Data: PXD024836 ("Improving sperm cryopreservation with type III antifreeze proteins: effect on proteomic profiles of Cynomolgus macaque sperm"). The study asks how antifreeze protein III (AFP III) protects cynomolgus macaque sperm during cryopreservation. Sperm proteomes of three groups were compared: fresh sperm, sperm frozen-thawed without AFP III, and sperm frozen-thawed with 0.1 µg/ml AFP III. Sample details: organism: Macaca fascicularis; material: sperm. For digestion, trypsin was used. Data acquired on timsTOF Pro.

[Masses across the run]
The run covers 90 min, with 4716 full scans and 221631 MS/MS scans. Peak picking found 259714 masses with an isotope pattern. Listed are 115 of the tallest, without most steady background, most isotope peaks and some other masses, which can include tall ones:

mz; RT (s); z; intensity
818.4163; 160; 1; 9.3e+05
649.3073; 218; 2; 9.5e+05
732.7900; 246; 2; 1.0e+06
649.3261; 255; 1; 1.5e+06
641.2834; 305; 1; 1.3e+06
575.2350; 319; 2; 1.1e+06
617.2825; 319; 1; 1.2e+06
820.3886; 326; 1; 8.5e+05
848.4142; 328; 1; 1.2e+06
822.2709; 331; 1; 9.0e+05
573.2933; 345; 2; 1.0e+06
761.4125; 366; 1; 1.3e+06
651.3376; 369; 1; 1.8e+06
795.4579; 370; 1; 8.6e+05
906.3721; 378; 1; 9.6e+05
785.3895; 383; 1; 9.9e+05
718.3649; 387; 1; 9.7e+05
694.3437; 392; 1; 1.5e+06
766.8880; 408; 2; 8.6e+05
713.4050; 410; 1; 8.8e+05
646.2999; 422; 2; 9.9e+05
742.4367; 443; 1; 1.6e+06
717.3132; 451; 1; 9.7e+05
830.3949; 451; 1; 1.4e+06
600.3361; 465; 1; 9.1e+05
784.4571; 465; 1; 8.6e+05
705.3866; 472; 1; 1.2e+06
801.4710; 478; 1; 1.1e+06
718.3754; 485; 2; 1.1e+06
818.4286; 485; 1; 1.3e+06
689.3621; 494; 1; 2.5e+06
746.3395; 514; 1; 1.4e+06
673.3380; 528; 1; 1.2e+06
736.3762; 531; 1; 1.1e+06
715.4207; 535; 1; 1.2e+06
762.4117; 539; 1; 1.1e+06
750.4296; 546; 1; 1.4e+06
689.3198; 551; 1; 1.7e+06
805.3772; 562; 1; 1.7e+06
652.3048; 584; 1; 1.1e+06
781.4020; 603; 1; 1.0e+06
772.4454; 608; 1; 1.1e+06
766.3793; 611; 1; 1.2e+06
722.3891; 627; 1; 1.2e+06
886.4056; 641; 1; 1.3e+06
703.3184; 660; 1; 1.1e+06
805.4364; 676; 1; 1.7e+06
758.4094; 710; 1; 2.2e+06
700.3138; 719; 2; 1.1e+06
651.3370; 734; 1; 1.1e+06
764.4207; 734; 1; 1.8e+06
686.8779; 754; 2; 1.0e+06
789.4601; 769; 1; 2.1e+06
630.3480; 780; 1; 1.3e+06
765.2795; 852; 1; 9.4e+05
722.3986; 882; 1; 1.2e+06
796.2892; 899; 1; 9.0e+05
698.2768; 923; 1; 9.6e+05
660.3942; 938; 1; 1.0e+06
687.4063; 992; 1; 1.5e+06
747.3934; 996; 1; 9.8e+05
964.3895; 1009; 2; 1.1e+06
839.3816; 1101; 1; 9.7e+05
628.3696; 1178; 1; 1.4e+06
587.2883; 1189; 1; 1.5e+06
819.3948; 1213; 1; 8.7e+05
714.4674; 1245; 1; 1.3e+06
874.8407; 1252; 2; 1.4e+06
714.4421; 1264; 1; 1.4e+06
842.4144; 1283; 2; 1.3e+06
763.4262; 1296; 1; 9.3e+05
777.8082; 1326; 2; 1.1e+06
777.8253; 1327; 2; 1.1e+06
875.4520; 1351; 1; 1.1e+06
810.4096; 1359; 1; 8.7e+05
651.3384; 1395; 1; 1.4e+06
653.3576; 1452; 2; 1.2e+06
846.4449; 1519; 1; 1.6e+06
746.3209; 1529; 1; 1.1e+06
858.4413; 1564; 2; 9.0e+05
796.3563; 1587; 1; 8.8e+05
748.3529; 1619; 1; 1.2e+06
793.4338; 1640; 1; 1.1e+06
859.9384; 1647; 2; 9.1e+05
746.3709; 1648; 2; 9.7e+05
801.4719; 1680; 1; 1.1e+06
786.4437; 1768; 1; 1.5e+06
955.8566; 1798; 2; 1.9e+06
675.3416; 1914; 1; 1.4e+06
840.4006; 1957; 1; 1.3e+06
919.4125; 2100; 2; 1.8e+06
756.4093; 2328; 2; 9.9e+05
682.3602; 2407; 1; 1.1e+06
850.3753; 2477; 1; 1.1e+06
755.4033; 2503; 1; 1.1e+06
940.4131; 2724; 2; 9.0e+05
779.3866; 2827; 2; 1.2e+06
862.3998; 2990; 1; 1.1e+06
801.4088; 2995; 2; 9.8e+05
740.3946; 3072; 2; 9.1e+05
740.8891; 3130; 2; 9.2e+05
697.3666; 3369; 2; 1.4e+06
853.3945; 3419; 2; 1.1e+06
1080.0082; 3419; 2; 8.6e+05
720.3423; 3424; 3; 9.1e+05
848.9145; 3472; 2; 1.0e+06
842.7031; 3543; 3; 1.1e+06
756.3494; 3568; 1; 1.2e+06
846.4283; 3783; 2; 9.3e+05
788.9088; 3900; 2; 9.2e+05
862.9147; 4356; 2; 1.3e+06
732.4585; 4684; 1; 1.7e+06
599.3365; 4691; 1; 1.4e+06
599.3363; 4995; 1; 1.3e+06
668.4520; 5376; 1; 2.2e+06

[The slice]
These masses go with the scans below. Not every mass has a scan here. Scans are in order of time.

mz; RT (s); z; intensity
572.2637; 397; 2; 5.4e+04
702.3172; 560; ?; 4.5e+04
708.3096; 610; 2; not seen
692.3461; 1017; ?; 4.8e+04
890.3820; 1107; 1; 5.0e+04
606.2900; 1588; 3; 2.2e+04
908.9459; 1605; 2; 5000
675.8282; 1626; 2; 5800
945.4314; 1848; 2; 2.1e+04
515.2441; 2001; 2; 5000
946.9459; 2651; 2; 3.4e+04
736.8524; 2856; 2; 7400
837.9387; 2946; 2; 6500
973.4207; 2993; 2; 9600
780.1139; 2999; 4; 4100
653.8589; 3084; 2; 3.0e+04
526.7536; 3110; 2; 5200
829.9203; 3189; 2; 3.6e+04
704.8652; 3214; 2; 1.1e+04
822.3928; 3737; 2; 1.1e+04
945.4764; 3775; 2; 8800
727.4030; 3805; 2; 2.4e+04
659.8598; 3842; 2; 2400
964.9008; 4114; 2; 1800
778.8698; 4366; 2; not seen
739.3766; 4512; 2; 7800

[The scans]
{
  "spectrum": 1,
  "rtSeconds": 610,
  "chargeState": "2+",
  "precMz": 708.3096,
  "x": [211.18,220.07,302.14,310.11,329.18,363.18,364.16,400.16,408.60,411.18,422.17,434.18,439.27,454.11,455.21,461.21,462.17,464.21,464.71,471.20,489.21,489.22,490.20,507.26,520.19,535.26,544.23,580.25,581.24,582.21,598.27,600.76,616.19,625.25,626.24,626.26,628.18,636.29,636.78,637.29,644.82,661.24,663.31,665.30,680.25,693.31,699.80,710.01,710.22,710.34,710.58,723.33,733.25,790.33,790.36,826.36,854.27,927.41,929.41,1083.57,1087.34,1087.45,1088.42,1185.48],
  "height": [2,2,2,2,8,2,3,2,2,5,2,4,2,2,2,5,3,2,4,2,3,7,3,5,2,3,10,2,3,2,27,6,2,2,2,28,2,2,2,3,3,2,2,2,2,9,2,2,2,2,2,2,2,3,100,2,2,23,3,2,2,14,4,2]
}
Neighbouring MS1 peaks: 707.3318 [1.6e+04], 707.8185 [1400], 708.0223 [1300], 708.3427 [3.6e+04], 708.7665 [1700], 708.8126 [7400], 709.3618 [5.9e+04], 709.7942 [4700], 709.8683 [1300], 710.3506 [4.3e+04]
Match: SGAIC[Carbamidomethyl]HPGFC[Carbamidomethyl]PGR
Conf.: 0.99
Also possible: none
Peak annotations: b4 (329.18) | internal IC[Carbamidomethyl]H (411.18) | b9-H2O 2+ (455.21) | b9 2+ (464.21) | b5-H2O (471.20) | b5 (489.21) | y4 (489.22) | b10 2+ (544.23) | b6 (626.26) | y5 (636.29) | y6 (693.31) | parent-NH3 2+ (699.80) | b7 (723.33) | y7 (790.36) | b9 (927.41) | b10 (1087.45)

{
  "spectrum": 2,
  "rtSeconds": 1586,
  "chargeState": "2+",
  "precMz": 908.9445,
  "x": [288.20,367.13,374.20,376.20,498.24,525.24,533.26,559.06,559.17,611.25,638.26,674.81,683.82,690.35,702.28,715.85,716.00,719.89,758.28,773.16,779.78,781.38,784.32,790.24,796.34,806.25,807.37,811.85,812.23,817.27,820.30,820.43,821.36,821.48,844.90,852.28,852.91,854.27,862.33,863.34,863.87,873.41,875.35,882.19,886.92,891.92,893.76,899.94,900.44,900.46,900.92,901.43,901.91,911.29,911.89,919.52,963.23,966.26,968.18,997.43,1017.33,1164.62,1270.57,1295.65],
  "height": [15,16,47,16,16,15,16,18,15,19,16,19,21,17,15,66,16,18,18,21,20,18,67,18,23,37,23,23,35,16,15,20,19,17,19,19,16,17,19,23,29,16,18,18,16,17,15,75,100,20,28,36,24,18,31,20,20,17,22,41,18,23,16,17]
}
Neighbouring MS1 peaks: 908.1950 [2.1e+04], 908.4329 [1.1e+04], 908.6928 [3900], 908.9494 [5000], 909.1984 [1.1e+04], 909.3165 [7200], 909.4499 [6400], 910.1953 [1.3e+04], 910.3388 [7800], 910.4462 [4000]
Match: EKEHEMNVLYGIAQR
Conf.: 0.90
Also possible: none
Peak annotations: y6-NH3 (690.35) | b6 (784.32) | parent-H2O 2+ (899.94) | parent-NH3 2+ (900.44) | y8 (919.52) | b8 (997.43) | y10 (1164.62)

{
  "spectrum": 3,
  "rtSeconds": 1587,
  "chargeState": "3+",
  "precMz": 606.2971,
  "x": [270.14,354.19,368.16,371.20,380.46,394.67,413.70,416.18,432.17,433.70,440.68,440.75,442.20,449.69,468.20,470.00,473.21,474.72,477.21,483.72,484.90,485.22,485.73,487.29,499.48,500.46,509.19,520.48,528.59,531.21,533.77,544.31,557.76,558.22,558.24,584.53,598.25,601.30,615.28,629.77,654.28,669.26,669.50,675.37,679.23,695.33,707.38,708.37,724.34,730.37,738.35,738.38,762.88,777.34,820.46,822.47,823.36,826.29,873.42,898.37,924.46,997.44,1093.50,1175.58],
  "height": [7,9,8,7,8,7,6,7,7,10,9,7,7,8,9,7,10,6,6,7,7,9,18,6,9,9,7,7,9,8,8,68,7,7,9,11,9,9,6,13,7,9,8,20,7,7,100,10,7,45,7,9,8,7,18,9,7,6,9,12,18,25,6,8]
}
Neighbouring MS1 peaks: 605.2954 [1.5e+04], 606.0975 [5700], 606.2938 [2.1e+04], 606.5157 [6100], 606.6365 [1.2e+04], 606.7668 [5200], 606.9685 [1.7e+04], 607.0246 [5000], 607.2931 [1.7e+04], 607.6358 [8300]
Match: EKEHEMNVLYGIAQR
Conf.: 0.90
Also possible: none
Peak annotations: y6 2+ (354.19) | b7-H2O 2+ (440.68) | b7 2+ (449.69) | y4 (487.29) | y5 (544.31) | y6 (707.38) | y7 (820.46) | b7 (898.37) | b8 (997.44) | b9-NH3 (1093.50)

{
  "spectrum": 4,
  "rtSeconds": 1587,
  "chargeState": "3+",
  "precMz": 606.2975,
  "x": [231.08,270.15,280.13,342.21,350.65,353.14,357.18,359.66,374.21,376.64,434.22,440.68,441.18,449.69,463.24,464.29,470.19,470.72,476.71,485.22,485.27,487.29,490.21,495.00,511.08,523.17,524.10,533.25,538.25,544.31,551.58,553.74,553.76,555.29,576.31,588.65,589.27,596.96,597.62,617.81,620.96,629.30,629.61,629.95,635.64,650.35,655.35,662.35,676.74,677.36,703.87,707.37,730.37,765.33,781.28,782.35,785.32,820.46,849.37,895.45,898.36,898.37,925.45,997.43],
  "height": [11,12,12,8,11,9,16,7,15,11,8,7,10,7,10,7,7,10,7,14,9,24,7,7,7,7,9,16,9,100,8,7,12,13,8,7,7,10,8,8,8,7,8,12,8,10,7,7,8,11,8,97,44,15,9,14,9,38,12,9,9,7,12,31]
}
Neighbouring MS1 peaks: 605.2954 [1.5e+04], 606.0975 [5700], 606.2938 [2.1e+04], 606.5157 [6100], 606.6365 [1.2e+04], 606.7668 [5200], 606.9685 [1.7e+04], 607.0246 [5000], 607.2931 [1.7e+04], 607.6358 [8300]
The same precursor as scan 3 and at about the same time. Recurring here: scan 3's b7, b7 2+, b8, y4, y5, y6 and y7.
Match: EKEHEMNVLYGIAQR
Conf.: 0.90
Also possible: none
Peak annotations: y3-NH3 (357.18) | y3 (374.21) | b7-H2O 2+ (440.68) | b7 2+ (449.69) | y4 (487.29) | b8-H2O 2+ (490.21) | y5 (544.31) | y6 (707.37) | y7 (820.46) | b7 (898.36) | b8 (997.43)

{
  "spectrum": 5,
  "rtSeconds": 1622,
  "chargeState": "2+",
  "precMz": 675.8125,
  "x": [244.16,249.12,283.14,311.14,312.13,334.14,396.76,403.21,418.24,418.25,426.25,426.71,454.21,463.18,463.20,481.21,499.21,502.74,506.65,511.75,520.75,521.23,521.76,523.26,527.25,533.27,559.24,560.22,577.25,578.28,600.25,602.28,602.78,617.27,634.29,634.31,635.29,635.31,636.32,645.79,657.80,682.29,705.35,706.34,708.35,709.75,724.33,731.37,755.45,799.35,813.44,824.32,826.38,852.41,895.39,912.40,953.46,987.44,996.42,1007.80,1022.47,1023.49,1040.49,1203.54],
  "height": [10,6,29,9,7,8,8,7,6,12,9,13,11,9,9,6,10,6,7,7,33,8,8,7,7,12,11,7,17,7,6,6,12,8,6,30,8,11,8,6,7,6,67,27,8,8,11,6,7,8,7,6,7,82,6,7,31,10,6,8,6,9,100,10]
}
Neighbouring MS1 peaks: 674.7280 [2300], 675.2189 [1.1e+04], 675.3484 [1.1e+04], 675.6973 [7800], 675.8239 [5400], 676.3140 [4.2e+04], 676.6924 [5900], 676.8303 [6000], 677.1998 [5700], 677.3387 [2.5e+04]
Match: FYSTFATDDRK
Conf.: 0.99
Also possible: none
Peak annotations: a2 (283.14) | b2 (311.14) | y3 (418.24) | y7 2+ (426.71) | b4-H2O (481.21) | b4 (499.21) | y9-H2O 2+ (511.75) | y9 2+ (520.75) | y4 (533.27) | y10 2+ (602.28) | y5-NH3 (617.27) | y5 (634.31) | y6 (705.35) | y7 (852.41) | y8 (953.46) | y9-H2O (1022.47) | y9-NH3 (1023.49) | y9 (1040.49) | y10 (1203.54)

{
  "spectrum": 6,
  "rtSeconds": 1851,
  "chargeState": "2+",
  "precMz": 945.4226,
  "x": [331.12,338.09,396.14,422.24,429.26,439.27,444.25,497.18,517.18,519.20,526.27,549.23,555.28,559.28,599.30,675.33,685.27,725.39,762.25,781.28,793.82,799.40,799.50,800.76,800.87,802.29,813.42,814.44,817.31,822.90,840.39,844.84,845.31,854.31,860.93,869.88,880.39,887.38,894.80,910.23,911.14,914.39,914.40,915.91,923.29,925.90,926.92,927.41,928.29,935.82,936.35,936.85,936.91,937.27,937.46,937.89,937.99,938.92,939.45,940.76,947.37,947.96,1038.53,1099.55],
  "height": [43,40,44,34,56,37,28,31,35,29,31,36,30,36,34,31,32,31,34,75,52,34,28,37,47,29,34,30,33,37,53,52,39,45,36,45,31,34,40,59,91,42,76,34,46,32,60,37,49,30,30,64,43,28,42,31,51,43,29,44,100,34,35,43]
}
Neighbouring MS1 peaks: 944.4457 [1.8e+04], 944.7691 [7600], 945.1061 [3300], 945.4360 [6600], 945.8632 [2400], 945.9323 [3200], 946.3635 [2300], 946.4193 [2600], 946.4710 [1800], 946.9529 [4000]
Match: SC[Carbamidomethyl]FQEEAPQPHYQLR
Conf.: 0.40
Also possible: none
Peak annotations: y11-H2O 2+ (675.33) | b6 (781.28) | y6 (813.42) | parent-NH3 2+ (936.91) | y8 (1038.53)

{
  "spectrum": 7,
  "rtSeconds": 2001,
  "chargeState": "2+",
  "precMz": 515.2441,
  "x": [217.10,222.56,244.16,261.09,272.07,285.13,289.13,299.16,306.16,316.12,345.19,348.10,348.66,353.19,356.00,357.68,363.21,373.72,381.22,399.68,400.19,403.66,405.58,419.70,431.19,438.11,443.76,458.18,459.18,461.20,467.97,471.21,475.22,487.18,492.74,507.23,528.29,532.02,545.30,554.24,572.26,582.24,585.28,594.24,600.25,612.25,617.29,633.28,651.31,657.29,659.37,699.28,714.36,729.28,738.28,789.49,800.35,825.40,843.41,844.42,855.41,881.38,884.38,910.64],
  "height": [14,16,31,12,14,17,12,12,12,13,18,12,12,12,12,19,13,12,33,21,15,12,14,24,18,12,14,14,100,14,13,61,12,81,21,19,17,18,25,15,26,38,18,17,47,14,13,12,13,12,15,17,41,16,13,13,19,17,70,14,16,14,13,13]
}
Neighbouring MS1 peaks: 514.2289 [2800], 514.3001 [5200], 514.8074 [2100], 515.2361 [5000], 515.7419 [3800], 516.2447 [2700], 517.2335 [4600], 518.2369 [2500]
Match: WEWFHPK
Conf.: 0.98
Also possible: none
Peak annotations: y2 (244.16) | b2 (316.12) | y5 2+ (357.68) | y3-H2O (363.21) | y3 (381.22) | y4 (528.29) | y5 (714.36) | y6-H2O (825.40) | y6 (843.41)

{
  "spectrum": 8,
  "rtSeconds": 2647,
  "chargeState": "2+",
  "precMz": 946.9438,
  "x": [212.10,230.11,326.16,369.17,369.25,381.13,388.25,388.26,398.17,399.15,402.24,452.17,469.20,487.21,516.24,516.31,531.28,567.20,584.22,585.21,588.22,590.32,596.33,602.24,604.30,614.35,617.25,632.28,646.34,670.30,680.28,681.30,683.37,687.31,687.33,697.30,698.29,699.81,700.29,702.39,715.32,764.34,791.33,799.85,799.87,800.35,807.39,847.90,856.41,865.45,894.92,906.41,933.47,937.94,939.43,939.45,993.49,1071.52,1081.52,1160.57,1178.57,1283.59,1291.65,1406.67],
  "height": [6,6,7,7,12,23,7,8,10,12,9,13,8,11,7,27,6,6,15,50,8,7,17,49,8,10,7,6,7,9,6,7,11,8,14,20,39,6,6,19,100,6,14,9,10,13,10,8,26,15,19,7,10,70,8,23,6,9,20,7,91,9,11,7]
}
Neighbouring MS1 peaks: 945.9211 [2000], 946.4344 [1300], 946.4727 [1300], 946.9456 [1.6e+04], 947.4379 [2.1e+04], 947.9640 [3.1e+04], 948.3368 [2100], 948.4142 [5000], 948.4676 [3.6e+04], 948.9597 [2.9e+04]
Match: QEASADLPSEYWQIQK
Conf.: 0.99
Also possible: none
Peak annotations: a2 (230.11) | y3 (388.25) | b4-H2O (398.17) | b4-NH3 (399.15) | b5-H2O (469.20) | b5 (487.21) | y4 (516.31) | b6-H2O (584.22) | b6-NH3 (585.21) | b6 (602.24) | y10 2+ (646.34) | a7 (687.33) | b7-H2O (697.30) | b7-NH3 (698.29) | y5 (702.39) | b7 (715.32) | internal PSEYWQ (791.33) | y6 (865.45) | parent-H2O 2+ (937.94) | y8 (1081.52) | y9-H2O (1160.57) | y9 (1178.57) | y10 (1291.65) | y11 (1406.67)

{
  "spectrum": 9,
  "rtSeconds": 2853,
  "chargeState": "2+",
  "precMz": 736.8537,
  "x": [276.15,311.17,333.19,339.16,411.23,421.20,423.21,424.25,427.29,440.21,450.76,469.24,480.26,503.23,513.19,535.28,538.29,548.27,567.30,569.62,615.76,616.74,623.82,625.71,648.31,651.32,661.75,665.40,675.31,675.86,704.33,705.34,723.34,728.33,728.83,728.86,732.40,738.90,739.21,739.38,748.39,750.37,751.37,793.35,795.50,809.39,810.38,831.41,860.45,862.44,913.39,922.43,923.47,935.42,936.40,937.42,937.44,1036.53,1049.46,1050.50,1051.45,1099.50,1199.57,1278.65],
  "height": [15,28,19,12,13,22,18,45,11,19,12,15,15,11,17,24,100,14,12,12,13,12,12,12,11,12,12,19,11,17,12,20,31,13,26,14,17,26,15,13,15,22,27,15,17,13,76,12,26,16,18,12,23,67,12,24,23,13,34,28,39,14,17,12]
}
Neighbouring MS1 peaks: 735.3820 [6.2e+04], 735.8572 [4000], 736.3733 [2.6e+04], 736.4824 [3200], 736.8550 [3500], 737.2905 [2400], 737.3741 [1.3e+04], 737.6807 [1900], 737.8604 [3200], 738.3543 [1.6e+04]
Match: QS[Dehydrated]IINPDWNFEK
Conf.: 0.80
Also possible: none
Peak annotations: y2 (276.15) | b3 (311.17) | b4 (424.25) | internal INPD (440.21) | b5 (538.29) | y5-H2O (705.34) | y5 (723.34) | b7 (750.37) | y7 (935.42) | y8 (1049.46) | b9 (1050.50)

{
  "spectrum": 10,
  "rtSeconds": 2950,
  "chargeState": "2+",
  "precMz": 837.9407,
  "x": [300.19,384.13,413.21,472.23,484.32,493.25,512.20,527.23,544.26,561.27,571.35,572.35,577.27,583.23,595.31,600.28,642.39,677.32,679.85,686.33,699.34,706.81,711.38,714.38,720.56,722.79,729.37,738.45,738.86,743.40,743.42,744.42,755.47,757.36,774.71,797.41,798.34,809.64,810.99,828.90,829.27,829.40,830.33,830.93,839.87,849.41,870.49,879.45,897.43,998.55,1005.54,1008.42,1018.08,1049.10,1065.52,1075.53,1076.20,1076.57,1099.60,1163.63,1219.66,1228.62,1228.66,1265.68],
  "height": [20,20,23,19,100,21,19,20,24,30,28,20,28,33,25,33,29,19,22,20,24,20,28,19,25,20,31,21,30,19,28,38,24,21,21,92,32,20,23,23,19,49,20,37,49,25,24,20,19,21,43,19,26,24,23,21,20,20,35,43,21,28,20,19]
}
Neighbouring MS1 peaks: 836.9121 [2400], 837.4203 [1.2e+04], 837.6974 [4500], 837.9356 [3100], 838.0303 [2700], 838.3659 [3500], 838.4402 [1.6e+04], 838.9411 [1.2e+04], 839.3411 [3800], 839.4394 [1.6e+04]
Match: SLVM[Oxidation]ETQDLASPVLR
Conf.: 0.70
Also possible: SIVM[Oxidation]ETQDLASPVLR - 0.20
Peak annotations under the best match: b3 (300.19) | y4 (484.32) | y5 (571.35) | y6 (642.39) | y7 (755.47) | y8 (870.49) | y9 (998.55) | y10 (1099.60)

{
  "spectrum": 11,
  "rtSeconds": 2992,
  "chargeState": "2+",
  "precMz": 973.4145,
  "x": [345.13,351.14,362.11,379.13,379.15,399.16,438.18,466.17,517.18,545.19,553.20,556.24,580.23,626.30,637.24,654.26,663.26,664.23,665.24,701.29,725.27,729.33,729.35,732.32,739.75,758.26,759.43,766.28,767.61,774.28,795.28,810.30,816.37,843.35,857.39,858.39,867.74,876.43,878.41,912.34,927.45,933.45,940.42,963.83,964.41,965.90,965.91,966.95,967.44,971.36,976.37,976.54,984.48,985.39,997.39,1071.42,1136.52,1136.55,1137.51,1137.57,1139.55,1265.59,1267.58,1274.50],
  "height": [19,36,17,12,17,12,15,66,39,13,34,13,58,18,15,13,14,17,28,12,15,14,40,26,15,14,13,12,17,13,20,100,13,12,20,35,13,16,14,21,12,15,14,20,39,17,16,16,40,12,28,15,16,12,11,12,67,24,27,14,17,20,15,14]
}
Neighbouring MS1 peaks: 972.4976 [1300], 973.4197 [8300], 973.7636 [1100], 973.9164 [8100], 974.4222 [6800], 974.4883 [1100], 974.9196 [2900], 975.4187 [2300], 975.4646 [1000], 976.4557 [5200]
Match: C[Carbamidomethyl]AFSSQEPYFGYSGAFK
Conf.: 0.99
Also possible: none
Peak annotations: a3 (351.14) | b3 (379.15) | a4 (438.18) | b4 (466.17) | b5 (553.20) | b6-H2O (663.26) | b6-NH3 (664.23) | y7 (729.35) | y13-NH3 2+ (732.32) | b7 (810.30) | y8 (876.43) | parent-H2O 2+ (964.41) | y10 (1136.55) | y11 (1265.59) | b11 (1274.50)

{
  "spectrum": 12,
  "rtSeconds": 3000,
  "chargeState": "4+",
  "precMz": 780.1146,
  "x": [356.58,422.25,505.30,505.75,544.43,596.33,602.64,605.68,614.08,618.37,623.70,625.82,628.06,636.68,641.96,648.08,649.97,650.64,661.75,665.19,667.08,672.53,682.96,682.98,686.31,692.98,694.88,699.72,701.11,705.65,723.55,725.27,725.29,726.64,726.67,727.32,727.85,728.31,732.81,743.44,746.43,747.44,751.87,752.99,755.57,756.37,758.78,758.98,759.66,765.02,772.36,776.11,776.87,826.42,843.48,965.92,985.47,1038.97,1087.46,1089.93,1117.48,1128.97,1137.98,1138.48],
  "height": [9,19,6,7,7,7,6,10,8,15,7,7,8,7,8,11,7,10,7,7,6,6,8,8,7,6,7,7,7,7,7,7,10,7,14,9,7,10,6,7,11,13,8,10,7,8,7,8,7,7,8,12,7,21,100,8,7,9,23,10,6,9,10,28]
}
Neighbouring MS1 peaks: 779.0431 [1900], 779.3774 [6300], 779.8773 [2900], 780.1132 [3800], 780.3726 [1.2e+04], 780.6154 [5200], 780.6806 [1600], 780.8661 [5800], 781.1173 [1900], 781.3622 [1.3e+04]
Match: LC[Carbamidomethyl]DRPLAPS[Phospho]PPKLC[Carbamidomethyl]EDDETPGALSGLTK
Conf.: 0.45
Also possible: none
Peak annotations: y9 2+ (422.25) | y5 (505.30) | y6 (618.37) | y8 (746.43) | b19 3+ (758.98) | b7 (826.42) | y9 (843.48) | b18 2+ (1087.46) | b19-H2O 2+ (1128.97) | b19 2+ (1137.98)

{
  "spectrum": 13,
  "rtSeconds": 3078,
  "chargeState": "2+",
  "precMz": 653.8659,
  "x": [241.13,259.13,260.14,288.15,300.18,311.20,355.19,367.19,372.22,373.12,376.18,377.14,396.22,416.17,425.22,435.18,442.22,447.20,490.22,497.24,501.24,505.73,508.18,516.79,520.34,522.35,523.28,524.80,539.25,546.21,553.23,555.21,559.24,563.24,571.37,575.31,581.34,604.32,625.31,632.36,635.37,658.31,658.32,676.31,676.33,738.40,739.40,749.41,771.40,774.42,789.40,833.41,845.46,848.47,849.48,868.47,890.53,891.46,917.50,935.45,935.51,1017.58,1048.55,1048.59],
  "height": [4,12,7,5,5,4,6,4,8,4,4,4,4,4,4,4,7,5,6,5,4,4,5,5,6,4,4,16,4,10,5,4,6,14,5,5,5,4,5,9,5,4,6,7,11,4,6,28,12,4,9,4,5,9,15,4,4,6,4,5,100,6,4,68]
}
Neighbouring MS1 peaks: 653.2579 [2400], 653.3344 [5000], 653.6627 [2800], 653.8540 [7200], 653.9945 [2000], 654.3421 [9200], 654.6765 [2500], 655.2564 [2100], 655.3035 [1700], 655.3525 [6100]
Match: SK[Carbamyl]ISVNDFIIK
Conf.: 0.90
Also possible: none
Peak annotations: b2-H2O (241.13) | b2 (259.13) | b3-NH3 (355.19) | b3 (372.22) | internal DFI (376.18) | internal SVND (416.17) | b4-NH3 (442.22) | y4 (520.34) | y9 2+ (524.80) | y5 (635.37) | y6 (749.41) | y7 (848.47) | y8-H2O (917.50) | y8 (935.51) | y9 (1048.59)

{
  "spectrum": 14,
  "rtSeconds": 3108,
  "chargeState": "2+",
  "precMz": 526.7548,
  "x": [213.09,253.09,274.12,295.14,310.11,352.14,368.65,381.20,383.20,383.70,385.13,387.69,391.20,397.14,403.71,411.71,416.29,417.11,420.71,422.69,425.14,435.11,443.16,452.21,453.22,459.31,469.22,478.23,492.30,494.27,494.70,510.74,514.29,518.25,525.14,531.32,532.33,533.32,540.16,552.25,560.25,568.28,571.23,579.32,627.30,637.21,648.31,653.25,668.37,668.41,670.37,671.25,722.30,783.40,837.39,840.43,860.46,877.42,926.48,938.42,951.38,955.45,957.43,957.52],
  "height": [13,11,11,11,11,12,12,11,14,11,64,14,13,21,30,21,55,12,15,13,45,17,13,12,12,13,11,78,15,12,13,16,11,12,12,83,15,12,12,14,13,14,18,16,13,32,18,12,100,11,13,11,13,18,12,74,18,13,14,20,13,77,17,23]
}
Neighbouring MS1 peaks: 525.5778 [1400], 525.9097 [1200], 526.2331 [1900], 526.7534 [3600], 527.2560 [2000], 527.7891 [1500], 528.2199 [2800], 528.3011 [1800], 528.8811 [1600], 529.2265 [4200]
Match: PDGDHDLKR
Conf.: 0.99
Also possible: none
Peak annotations: internal DH (253.09) | b6-H2O 2+ (310.11) | y6-H2O 2+ (383.20) | y6-NH3 2+ (383.70) | b4 (385.13) | y7-H2O 2+ (411.71) | y3 (416.29) | y7 2+ (420.71) | internal DGDH (425.14) | y8-H2O 2+ (469.22) | y8 2+ (478.23) | internal HDLK (494.27) | y4-NH3 (514.29) | parent-NH3 2+ (518.25) | y4 (531.32) | b6 (637.21) | y5 (668.37) | y6 (783.40) | y7 (840.43) | y8-NH3 (938.42) | y8 (955.45)

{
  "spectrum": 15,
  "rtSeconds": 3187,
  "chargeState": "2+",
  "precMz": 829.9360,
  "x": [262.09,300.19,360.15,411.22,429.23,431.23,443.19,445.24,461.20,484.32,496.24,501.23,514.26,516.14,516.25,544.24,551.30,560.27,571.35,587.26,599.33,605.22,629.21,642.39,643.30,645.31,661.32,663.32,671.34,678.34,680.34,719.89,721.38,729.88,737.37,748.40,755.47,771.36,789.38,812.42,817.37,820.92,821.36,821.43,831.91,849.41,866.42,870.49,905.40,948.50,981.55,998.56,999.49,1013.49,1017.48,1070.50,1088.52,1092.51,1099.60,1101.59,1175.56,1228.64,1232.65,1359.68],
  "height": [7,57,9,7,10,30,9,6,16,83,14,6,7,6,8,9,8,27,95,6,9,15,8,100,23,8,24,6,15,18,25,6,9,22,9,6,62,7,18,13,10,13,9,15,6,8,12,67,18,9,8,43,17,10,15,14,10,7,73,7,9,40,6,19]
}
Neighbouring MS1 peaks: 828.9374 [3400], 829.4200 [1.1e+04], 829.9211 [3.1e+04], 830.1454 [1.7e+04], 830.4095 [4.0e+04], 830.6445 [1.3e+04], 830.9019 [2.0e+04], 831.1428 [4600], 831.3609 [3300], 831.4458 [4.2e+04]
Match: SLVMETQDLASPVLR
Conf.: 0.75
Also possible: SIVMETQDLASPVLR - 0.25
Peak annotations under the best match: b3 (300.19) | internal VME (360.15) | b4 (431.23) | internal VMET (461.20) | y4 (484.32) | b5 (560.27) | y5 (571.35) | y6 (642.39) | b6-H2O (643.30) | b6 (661.32) | y12-H2O 2+ (671.34) | y12 2+ (680.34) | y13 2+ (729.88) | y7 (755.47) | b7-H2O (771.36) | b7 (789.38) | parent-H2O 2+ (820.92) | parent-NH3 2+ (821.43) | y8 (870.49) | y9 (998.56) | b9 (1017.48) | b10-H2O (1070.50) | b10 (1088.52) | y10 (1099.60) | b11 (1175.56) | y11 (1228.64) | y12 (1359.68)

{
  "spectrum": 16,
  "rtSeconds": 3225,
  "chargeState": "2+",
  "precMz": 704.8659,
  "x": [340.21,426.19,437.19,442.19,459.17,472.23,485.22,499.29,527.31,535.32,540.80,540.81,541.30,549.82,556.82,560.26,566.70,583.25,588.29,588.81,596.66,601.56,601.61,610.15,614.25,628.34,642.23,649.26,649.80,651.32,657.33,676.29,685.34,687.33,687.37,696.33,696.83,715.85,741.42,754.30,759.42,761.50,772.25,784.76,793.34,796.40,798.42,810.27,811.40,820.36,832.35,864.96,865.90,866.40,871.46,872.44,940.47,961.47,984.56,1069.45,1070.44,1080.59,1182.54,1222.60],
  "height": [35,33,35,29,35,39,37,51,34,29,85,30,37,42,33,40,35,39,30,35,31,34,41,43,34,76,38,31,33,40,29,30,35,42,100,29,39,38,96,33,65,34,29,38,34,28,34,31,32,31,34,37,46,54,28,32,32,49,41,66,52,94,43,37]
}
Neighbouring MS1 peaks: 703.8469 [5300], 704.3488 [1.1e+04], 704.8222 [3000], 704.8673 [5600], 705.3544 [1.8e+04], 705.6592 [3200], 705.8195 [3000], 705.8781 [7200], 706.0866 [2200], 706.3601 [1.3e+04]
Match: none found

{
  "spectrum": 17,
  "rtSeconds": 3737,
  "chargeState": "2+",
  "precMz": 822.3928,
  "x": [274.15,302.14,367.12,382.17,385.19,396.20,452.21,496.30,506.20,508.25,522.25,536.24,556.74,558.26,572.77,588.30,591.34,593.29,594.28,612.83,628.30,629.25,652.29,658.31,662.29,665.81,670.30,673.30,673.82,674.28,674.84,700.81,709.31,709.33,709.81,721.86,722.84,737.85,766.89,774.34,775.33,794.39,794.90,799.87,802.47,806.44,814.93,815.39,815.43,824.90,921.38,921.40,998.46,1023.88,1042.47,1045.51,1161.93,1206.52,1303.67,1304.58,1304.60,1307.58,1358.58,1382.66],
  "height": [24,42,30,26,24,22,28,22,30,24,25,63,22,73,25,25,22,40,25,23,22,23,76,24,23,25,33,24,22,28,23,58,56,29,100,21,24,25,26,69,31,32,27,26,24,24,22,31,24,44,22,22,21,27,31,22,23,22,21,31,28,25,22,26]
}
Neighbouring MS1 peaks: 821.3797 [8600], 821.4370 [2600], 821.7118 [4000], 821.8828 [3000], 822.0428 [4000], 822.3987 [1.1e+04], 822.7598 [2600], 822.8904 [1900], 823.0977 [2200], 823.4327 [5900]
Match: LLNPDGLFTDYYGR
Conf.: 0.99
Also possible: none
Peak annotations: y7-H2O 2+ (452.21) | y4 (558.26) | b6-NH3 (593.29) | y11 2+ (652.29) | y5 (673.30) | y12-NH3 2+ (700.81) | y12 2+ (709.33) | y6 (774.34) | y7 (921.40) | y10 (1206.52)

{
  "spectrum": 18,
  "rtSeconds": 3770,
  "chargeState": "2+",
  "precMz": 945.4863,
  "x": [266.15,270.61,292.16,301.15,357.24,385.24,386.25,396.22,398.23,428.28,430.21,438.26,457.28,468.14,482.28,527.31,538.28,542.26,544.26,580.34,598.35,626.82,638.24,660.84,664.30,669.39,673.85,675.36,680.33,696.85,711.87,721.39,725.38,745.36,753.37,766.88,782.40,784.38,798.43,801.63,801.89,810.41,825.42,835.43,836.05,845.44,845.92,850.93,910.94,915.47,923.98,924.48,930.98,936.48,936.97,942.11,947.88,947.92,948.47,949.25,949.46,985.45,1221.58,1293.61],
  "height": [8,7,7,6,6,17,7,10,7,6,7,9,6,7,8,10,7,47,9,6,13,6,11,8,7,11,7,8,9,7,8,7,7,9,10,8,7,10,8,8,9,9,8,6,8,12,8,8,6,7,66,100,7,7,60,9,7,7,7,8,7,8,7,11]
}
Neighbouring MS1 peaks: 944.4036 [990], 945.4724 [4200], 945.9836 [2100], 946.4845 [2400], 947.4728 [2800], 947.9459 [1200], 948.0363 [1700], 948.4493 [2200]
Match: SLALAAAAEHK[Carbamyl]LETMYK
Conf.: 0.70
Also possible: SLALAAAAEHKLETMYK[Carbamyl] - 0.10
Peak annotations under the best match: b4 (385.24) | b5-H2O (438.26) | b6 (527.31) | y4 (542.26) | b7-H2O (580.34) | b7 (598.35) | b8 (669.39) | b14 2+ (725.38) | y13 2+ (753.37) | b15-NH3 2+ (782.40) | y6 (784.38) | b9 (798.43) | y15 2+ (845.44) | parent-H2O 2+ (936.48) | parent-NH3 2+ (936.97) | y9 (1221.58)

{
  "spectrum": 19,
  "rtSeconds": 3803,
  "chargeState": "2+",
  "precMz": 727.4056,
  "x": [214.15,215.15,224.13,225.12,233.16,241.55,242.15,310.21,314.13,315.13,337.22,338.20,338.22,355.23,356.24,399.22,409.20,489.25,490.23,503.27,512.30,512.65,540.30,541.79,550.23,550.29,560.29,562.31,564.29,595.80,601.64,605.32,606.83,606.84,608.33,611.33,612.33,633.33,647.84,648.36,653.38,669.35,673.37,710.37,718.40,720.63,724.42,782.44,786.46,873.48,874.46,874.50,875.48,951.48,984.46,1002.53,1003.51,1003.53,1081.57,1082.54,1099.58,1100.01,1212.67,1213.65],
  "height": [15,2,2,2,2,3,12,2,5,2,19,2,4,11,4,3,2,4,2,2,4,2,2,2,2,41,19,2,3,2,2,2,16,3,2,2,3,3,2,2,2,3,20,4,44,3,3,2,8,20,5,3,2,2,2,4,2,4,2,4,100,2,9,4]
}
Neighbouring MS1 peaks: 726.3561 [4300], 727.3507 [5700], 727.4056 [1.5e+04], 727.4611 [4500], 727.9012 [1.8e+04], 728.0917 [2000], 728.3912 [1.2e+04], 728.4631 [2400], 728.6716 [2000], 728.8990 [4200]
Match: QIIPESLLAWQR
Conf.: 0.99
Also possible: none
Peak annotations: a2 (214.15) | b2-H2O (224.13) | b2-NH3 (225.12) | b2 (242.15) | internal PES (314.13) | b3-H2O (337.22) | b3-NH3 (338.20) | b3 (355.23) | y3 (489.25) | y9 2+ (550.29) | y4 (560.29) | y10 2+ (606.83) | internal PESLLA (611.33) | y5 (673.37) | parent-H2O 2+ (718.40) | y6 (786.46) | y7 (873.48) | y8 (1002.53) | y8 isotope (1003.53) | y9-H2O (1081.57) | y9-NH3 (1082.54) | y9 (1099.58) | y10 (1212.67)

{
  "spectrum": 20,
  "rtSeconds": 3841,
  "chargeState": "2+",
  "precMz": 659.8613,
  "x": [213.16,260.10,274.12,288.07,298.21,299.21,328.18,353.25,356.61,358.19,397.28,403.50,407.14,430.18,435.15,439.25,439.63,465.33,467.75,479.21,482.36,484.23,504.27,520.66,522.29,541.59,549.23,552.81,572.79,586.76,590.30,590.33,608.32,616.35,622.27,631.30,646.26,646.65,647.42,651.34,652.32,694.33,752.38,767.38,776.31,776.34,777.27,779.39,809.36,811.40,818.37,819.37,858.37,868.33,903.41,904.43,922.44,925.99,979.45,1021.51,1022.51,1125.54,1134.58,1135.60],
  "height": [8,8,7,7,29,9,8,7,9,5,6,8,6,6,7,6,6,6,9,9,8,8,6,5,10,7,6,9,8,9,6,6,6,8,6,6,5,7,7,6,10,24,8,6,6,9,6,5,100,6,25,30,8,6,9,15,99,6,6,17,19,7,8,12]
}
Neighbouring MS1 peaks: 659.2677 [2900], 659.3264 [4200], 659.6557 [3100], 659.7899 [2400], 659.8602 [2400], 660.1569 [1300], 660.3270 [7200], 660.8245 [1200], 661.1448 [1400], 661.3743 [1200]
Match: LALVIN[Deamidated]GDFLDK
Conf.: 0.90
Also possible: none
Peak annotations: b3 (298.21) | internal VIN[Deamidated] (328.18) | b4 (397.28) | internal N[Deamidated]GDF (435.15) | y4 (522.29) | y6 (694.33) | y7 (809.36) | y8-H2O (904.43) | y8 (922.44) | y9 (1021.51) | y9 isotope (1022.51)

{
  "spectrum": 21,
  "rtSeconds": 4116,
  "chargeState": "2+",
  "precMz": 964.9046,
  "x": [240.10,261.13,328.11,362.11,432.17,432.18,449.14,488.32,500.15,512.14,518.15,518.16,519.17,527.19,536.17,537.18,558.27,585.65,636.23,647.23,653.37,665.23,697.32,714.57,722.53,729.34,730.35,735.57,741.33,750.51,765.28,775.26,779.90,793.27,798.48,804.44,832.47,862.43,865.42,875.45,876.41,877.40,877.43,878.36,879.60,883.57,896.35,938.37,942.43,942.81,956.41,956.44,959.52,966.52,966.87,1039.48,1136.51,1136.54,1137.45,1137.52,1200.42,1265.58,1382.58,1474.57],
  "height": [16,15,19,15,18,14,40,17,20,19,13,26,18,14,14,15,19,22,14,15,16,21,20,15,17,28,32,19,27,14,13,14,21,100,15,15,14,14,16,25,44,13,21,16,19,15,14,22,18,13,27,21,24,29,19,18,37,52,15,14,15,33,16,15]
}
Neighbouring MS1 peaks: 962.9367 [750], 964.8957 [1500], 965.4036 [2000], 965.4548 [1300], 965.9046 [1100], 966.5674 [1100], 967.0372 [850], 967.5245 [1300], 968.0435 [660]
Match: C[Pyro-carbamidomethyl]AFSSQEPYFGYSGAFK
Conf.: 0.40
Also possible: none
Peak annotations: b3 (362.11) | internal SSQE (432.17) | b4 (449.14) | b5-H2O (518.16) | b5 (536.17) | y12 2+ (697.32) | y7 (729.34) | a7 (765.28) | b7-H2O (775.26) | b7 (793.27) | y8 (876.41) | parent-NH3 2+ (956.41) | y9 (1039.48) | y10 (1136.54) | y11 (1265.58)

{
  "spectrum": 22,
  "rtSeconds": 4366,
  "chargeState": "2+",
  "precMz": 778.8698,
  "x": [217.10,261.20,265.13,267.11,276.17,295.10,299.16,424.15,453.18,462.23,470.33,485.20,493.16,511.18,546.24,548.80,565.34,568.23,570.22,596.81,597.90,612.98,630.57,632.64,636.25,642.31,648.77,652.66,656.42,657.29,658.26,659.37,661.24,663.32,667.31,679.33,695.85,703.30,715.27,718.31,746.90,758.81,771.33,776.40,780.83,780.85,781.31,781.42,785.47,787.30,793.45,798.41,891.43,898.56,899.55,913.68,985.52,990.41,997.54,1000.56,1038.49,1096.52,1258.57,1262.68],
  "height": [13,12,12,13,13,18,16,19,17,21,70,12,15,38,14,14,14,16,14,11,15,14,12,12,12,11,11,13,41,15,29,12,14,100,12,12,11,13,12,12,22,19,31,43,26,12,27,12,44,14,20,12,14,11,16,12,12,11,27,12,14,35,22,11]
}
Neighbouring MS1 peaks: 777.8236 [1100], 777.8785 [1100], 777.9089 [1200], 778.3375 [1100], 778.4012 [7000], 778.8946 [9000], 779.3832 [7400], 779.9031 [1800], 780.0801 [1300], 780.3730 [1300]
Match: NALYGFDIPLT[Phospho]PR
Conf.: 0.95
Also possible: none
Peak annotations: b3 (299.16) | y3 (453.18) | b4 (462.23) | y5-H3PO4 (565.34) | y5 (663.32) | y6 (776.40) | y7-H3PO4 (793.45) | y7 (891.43) | y9-H3PO4 (997.54) | y8 (1038.49) | y10 (1258.57)

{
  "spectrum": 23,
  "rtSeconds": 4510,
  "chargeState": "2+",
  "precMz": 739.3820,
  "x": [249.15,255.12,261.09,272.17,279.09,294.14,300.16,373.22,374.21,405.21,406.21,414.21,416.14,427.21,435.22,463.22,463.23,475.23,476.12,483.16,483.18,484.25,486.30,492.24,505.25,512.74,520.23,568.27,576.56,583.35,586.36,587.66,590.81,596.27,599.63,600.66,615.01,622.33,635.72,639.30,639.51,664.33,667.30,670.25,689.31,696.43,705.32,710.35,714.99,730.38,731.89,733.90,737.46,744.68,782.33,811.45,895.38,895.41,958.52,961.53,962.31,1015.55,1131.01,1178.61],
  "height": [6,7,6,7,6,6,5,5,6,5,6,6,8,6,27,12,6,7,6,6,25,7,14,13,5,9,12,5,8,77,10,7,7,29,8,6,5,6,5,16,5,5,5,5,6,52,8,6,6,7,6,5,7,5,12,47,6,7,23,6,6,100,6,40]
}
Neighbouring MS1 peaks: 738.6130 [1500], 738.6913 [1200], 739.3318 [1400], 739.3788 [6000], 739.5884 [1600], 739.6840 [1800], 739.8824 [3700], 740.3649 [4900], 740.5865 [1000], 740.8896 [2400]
Match: N[Deamidated]ALYGFDIPLTPR
Conf.: 0.98
Also possible: none
Peak annotations: y2 (272.17) | b3 (300.16) | y3 (373.22) | internal ALYG (405.21) | a4 (435.22) | b4 (463.22) | internal YGFD (483.18) | y4 (486.30) | a5 (492.24) | b5 (520.23) | y5 (583.35) | b6 (667.30) | y6 (696.43) | parent-H2O 2+ (730.38) | b7 (782.33) | y7 (811.45) | b8 (895.41) | y8 (958.52) | y9 (1015.55) | y10 (1178.61)

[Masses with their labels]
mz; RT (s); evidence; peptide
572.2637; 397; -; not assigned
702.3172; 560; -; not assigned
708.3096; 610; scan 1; SGAIC[Carbamidomethyl]HPGFC[Carbamidomethyl]PGR
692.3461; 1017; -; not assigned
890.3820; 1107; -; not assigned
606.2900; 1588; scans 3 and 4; EKEHEMNVLYGIAQR
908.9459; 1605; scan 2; EKEHEMNVLYGIAQR
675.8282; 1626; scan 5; FYSTFATDDRK
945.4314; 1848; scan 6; SC[Carbamidomethyl]FQEEAPQPHYQLR (only a guess)
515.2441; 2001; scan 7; WEWFHPK
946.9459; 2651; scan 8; QEASADLPSEYWQIQK
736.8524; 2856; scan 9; QS[Dehydrated]IINPDWNFEK (uncertain)
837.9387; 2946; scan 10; SLVM[Oxidation]ETQDLASPVLR (I or L uncertain)
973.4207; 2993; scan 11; C[Carbamidomethyl]AFSSQEPYFGYSGAFK
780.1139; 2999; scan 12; LC[Carbamidomethyl]DRPLAPS[Phospho]PPKLC[Carbamidomethyl]EDDETPGALSGLTK (only a guess)
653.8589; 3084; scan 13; SK[Carbamyl]ISVNDFIIK
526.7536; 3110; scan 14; PDGDHDLKR
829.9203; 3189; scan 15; SLVMETQDLASPVLR (I or L uncertain)
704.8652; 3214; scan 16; not assigned
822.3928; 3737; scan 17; LLNPDGLFTDYYGR
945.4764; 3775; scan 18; SLALAAAAEHK[Carbamyl]LETMYK (site uncertain)
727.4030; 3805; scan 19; QIIPESLLAWQR
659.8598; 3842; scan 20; LALVIN[Deamidated]GDFLDK
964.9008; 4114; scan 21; C[Pyro-carbamidomethyl]AFSSQEPYFGYSGAFK (only a guess)
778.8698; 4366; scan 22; NALYGFDIPLT[Phospho]PR
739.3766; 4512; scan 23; N[Deamidated]ALYGFDIPLTPR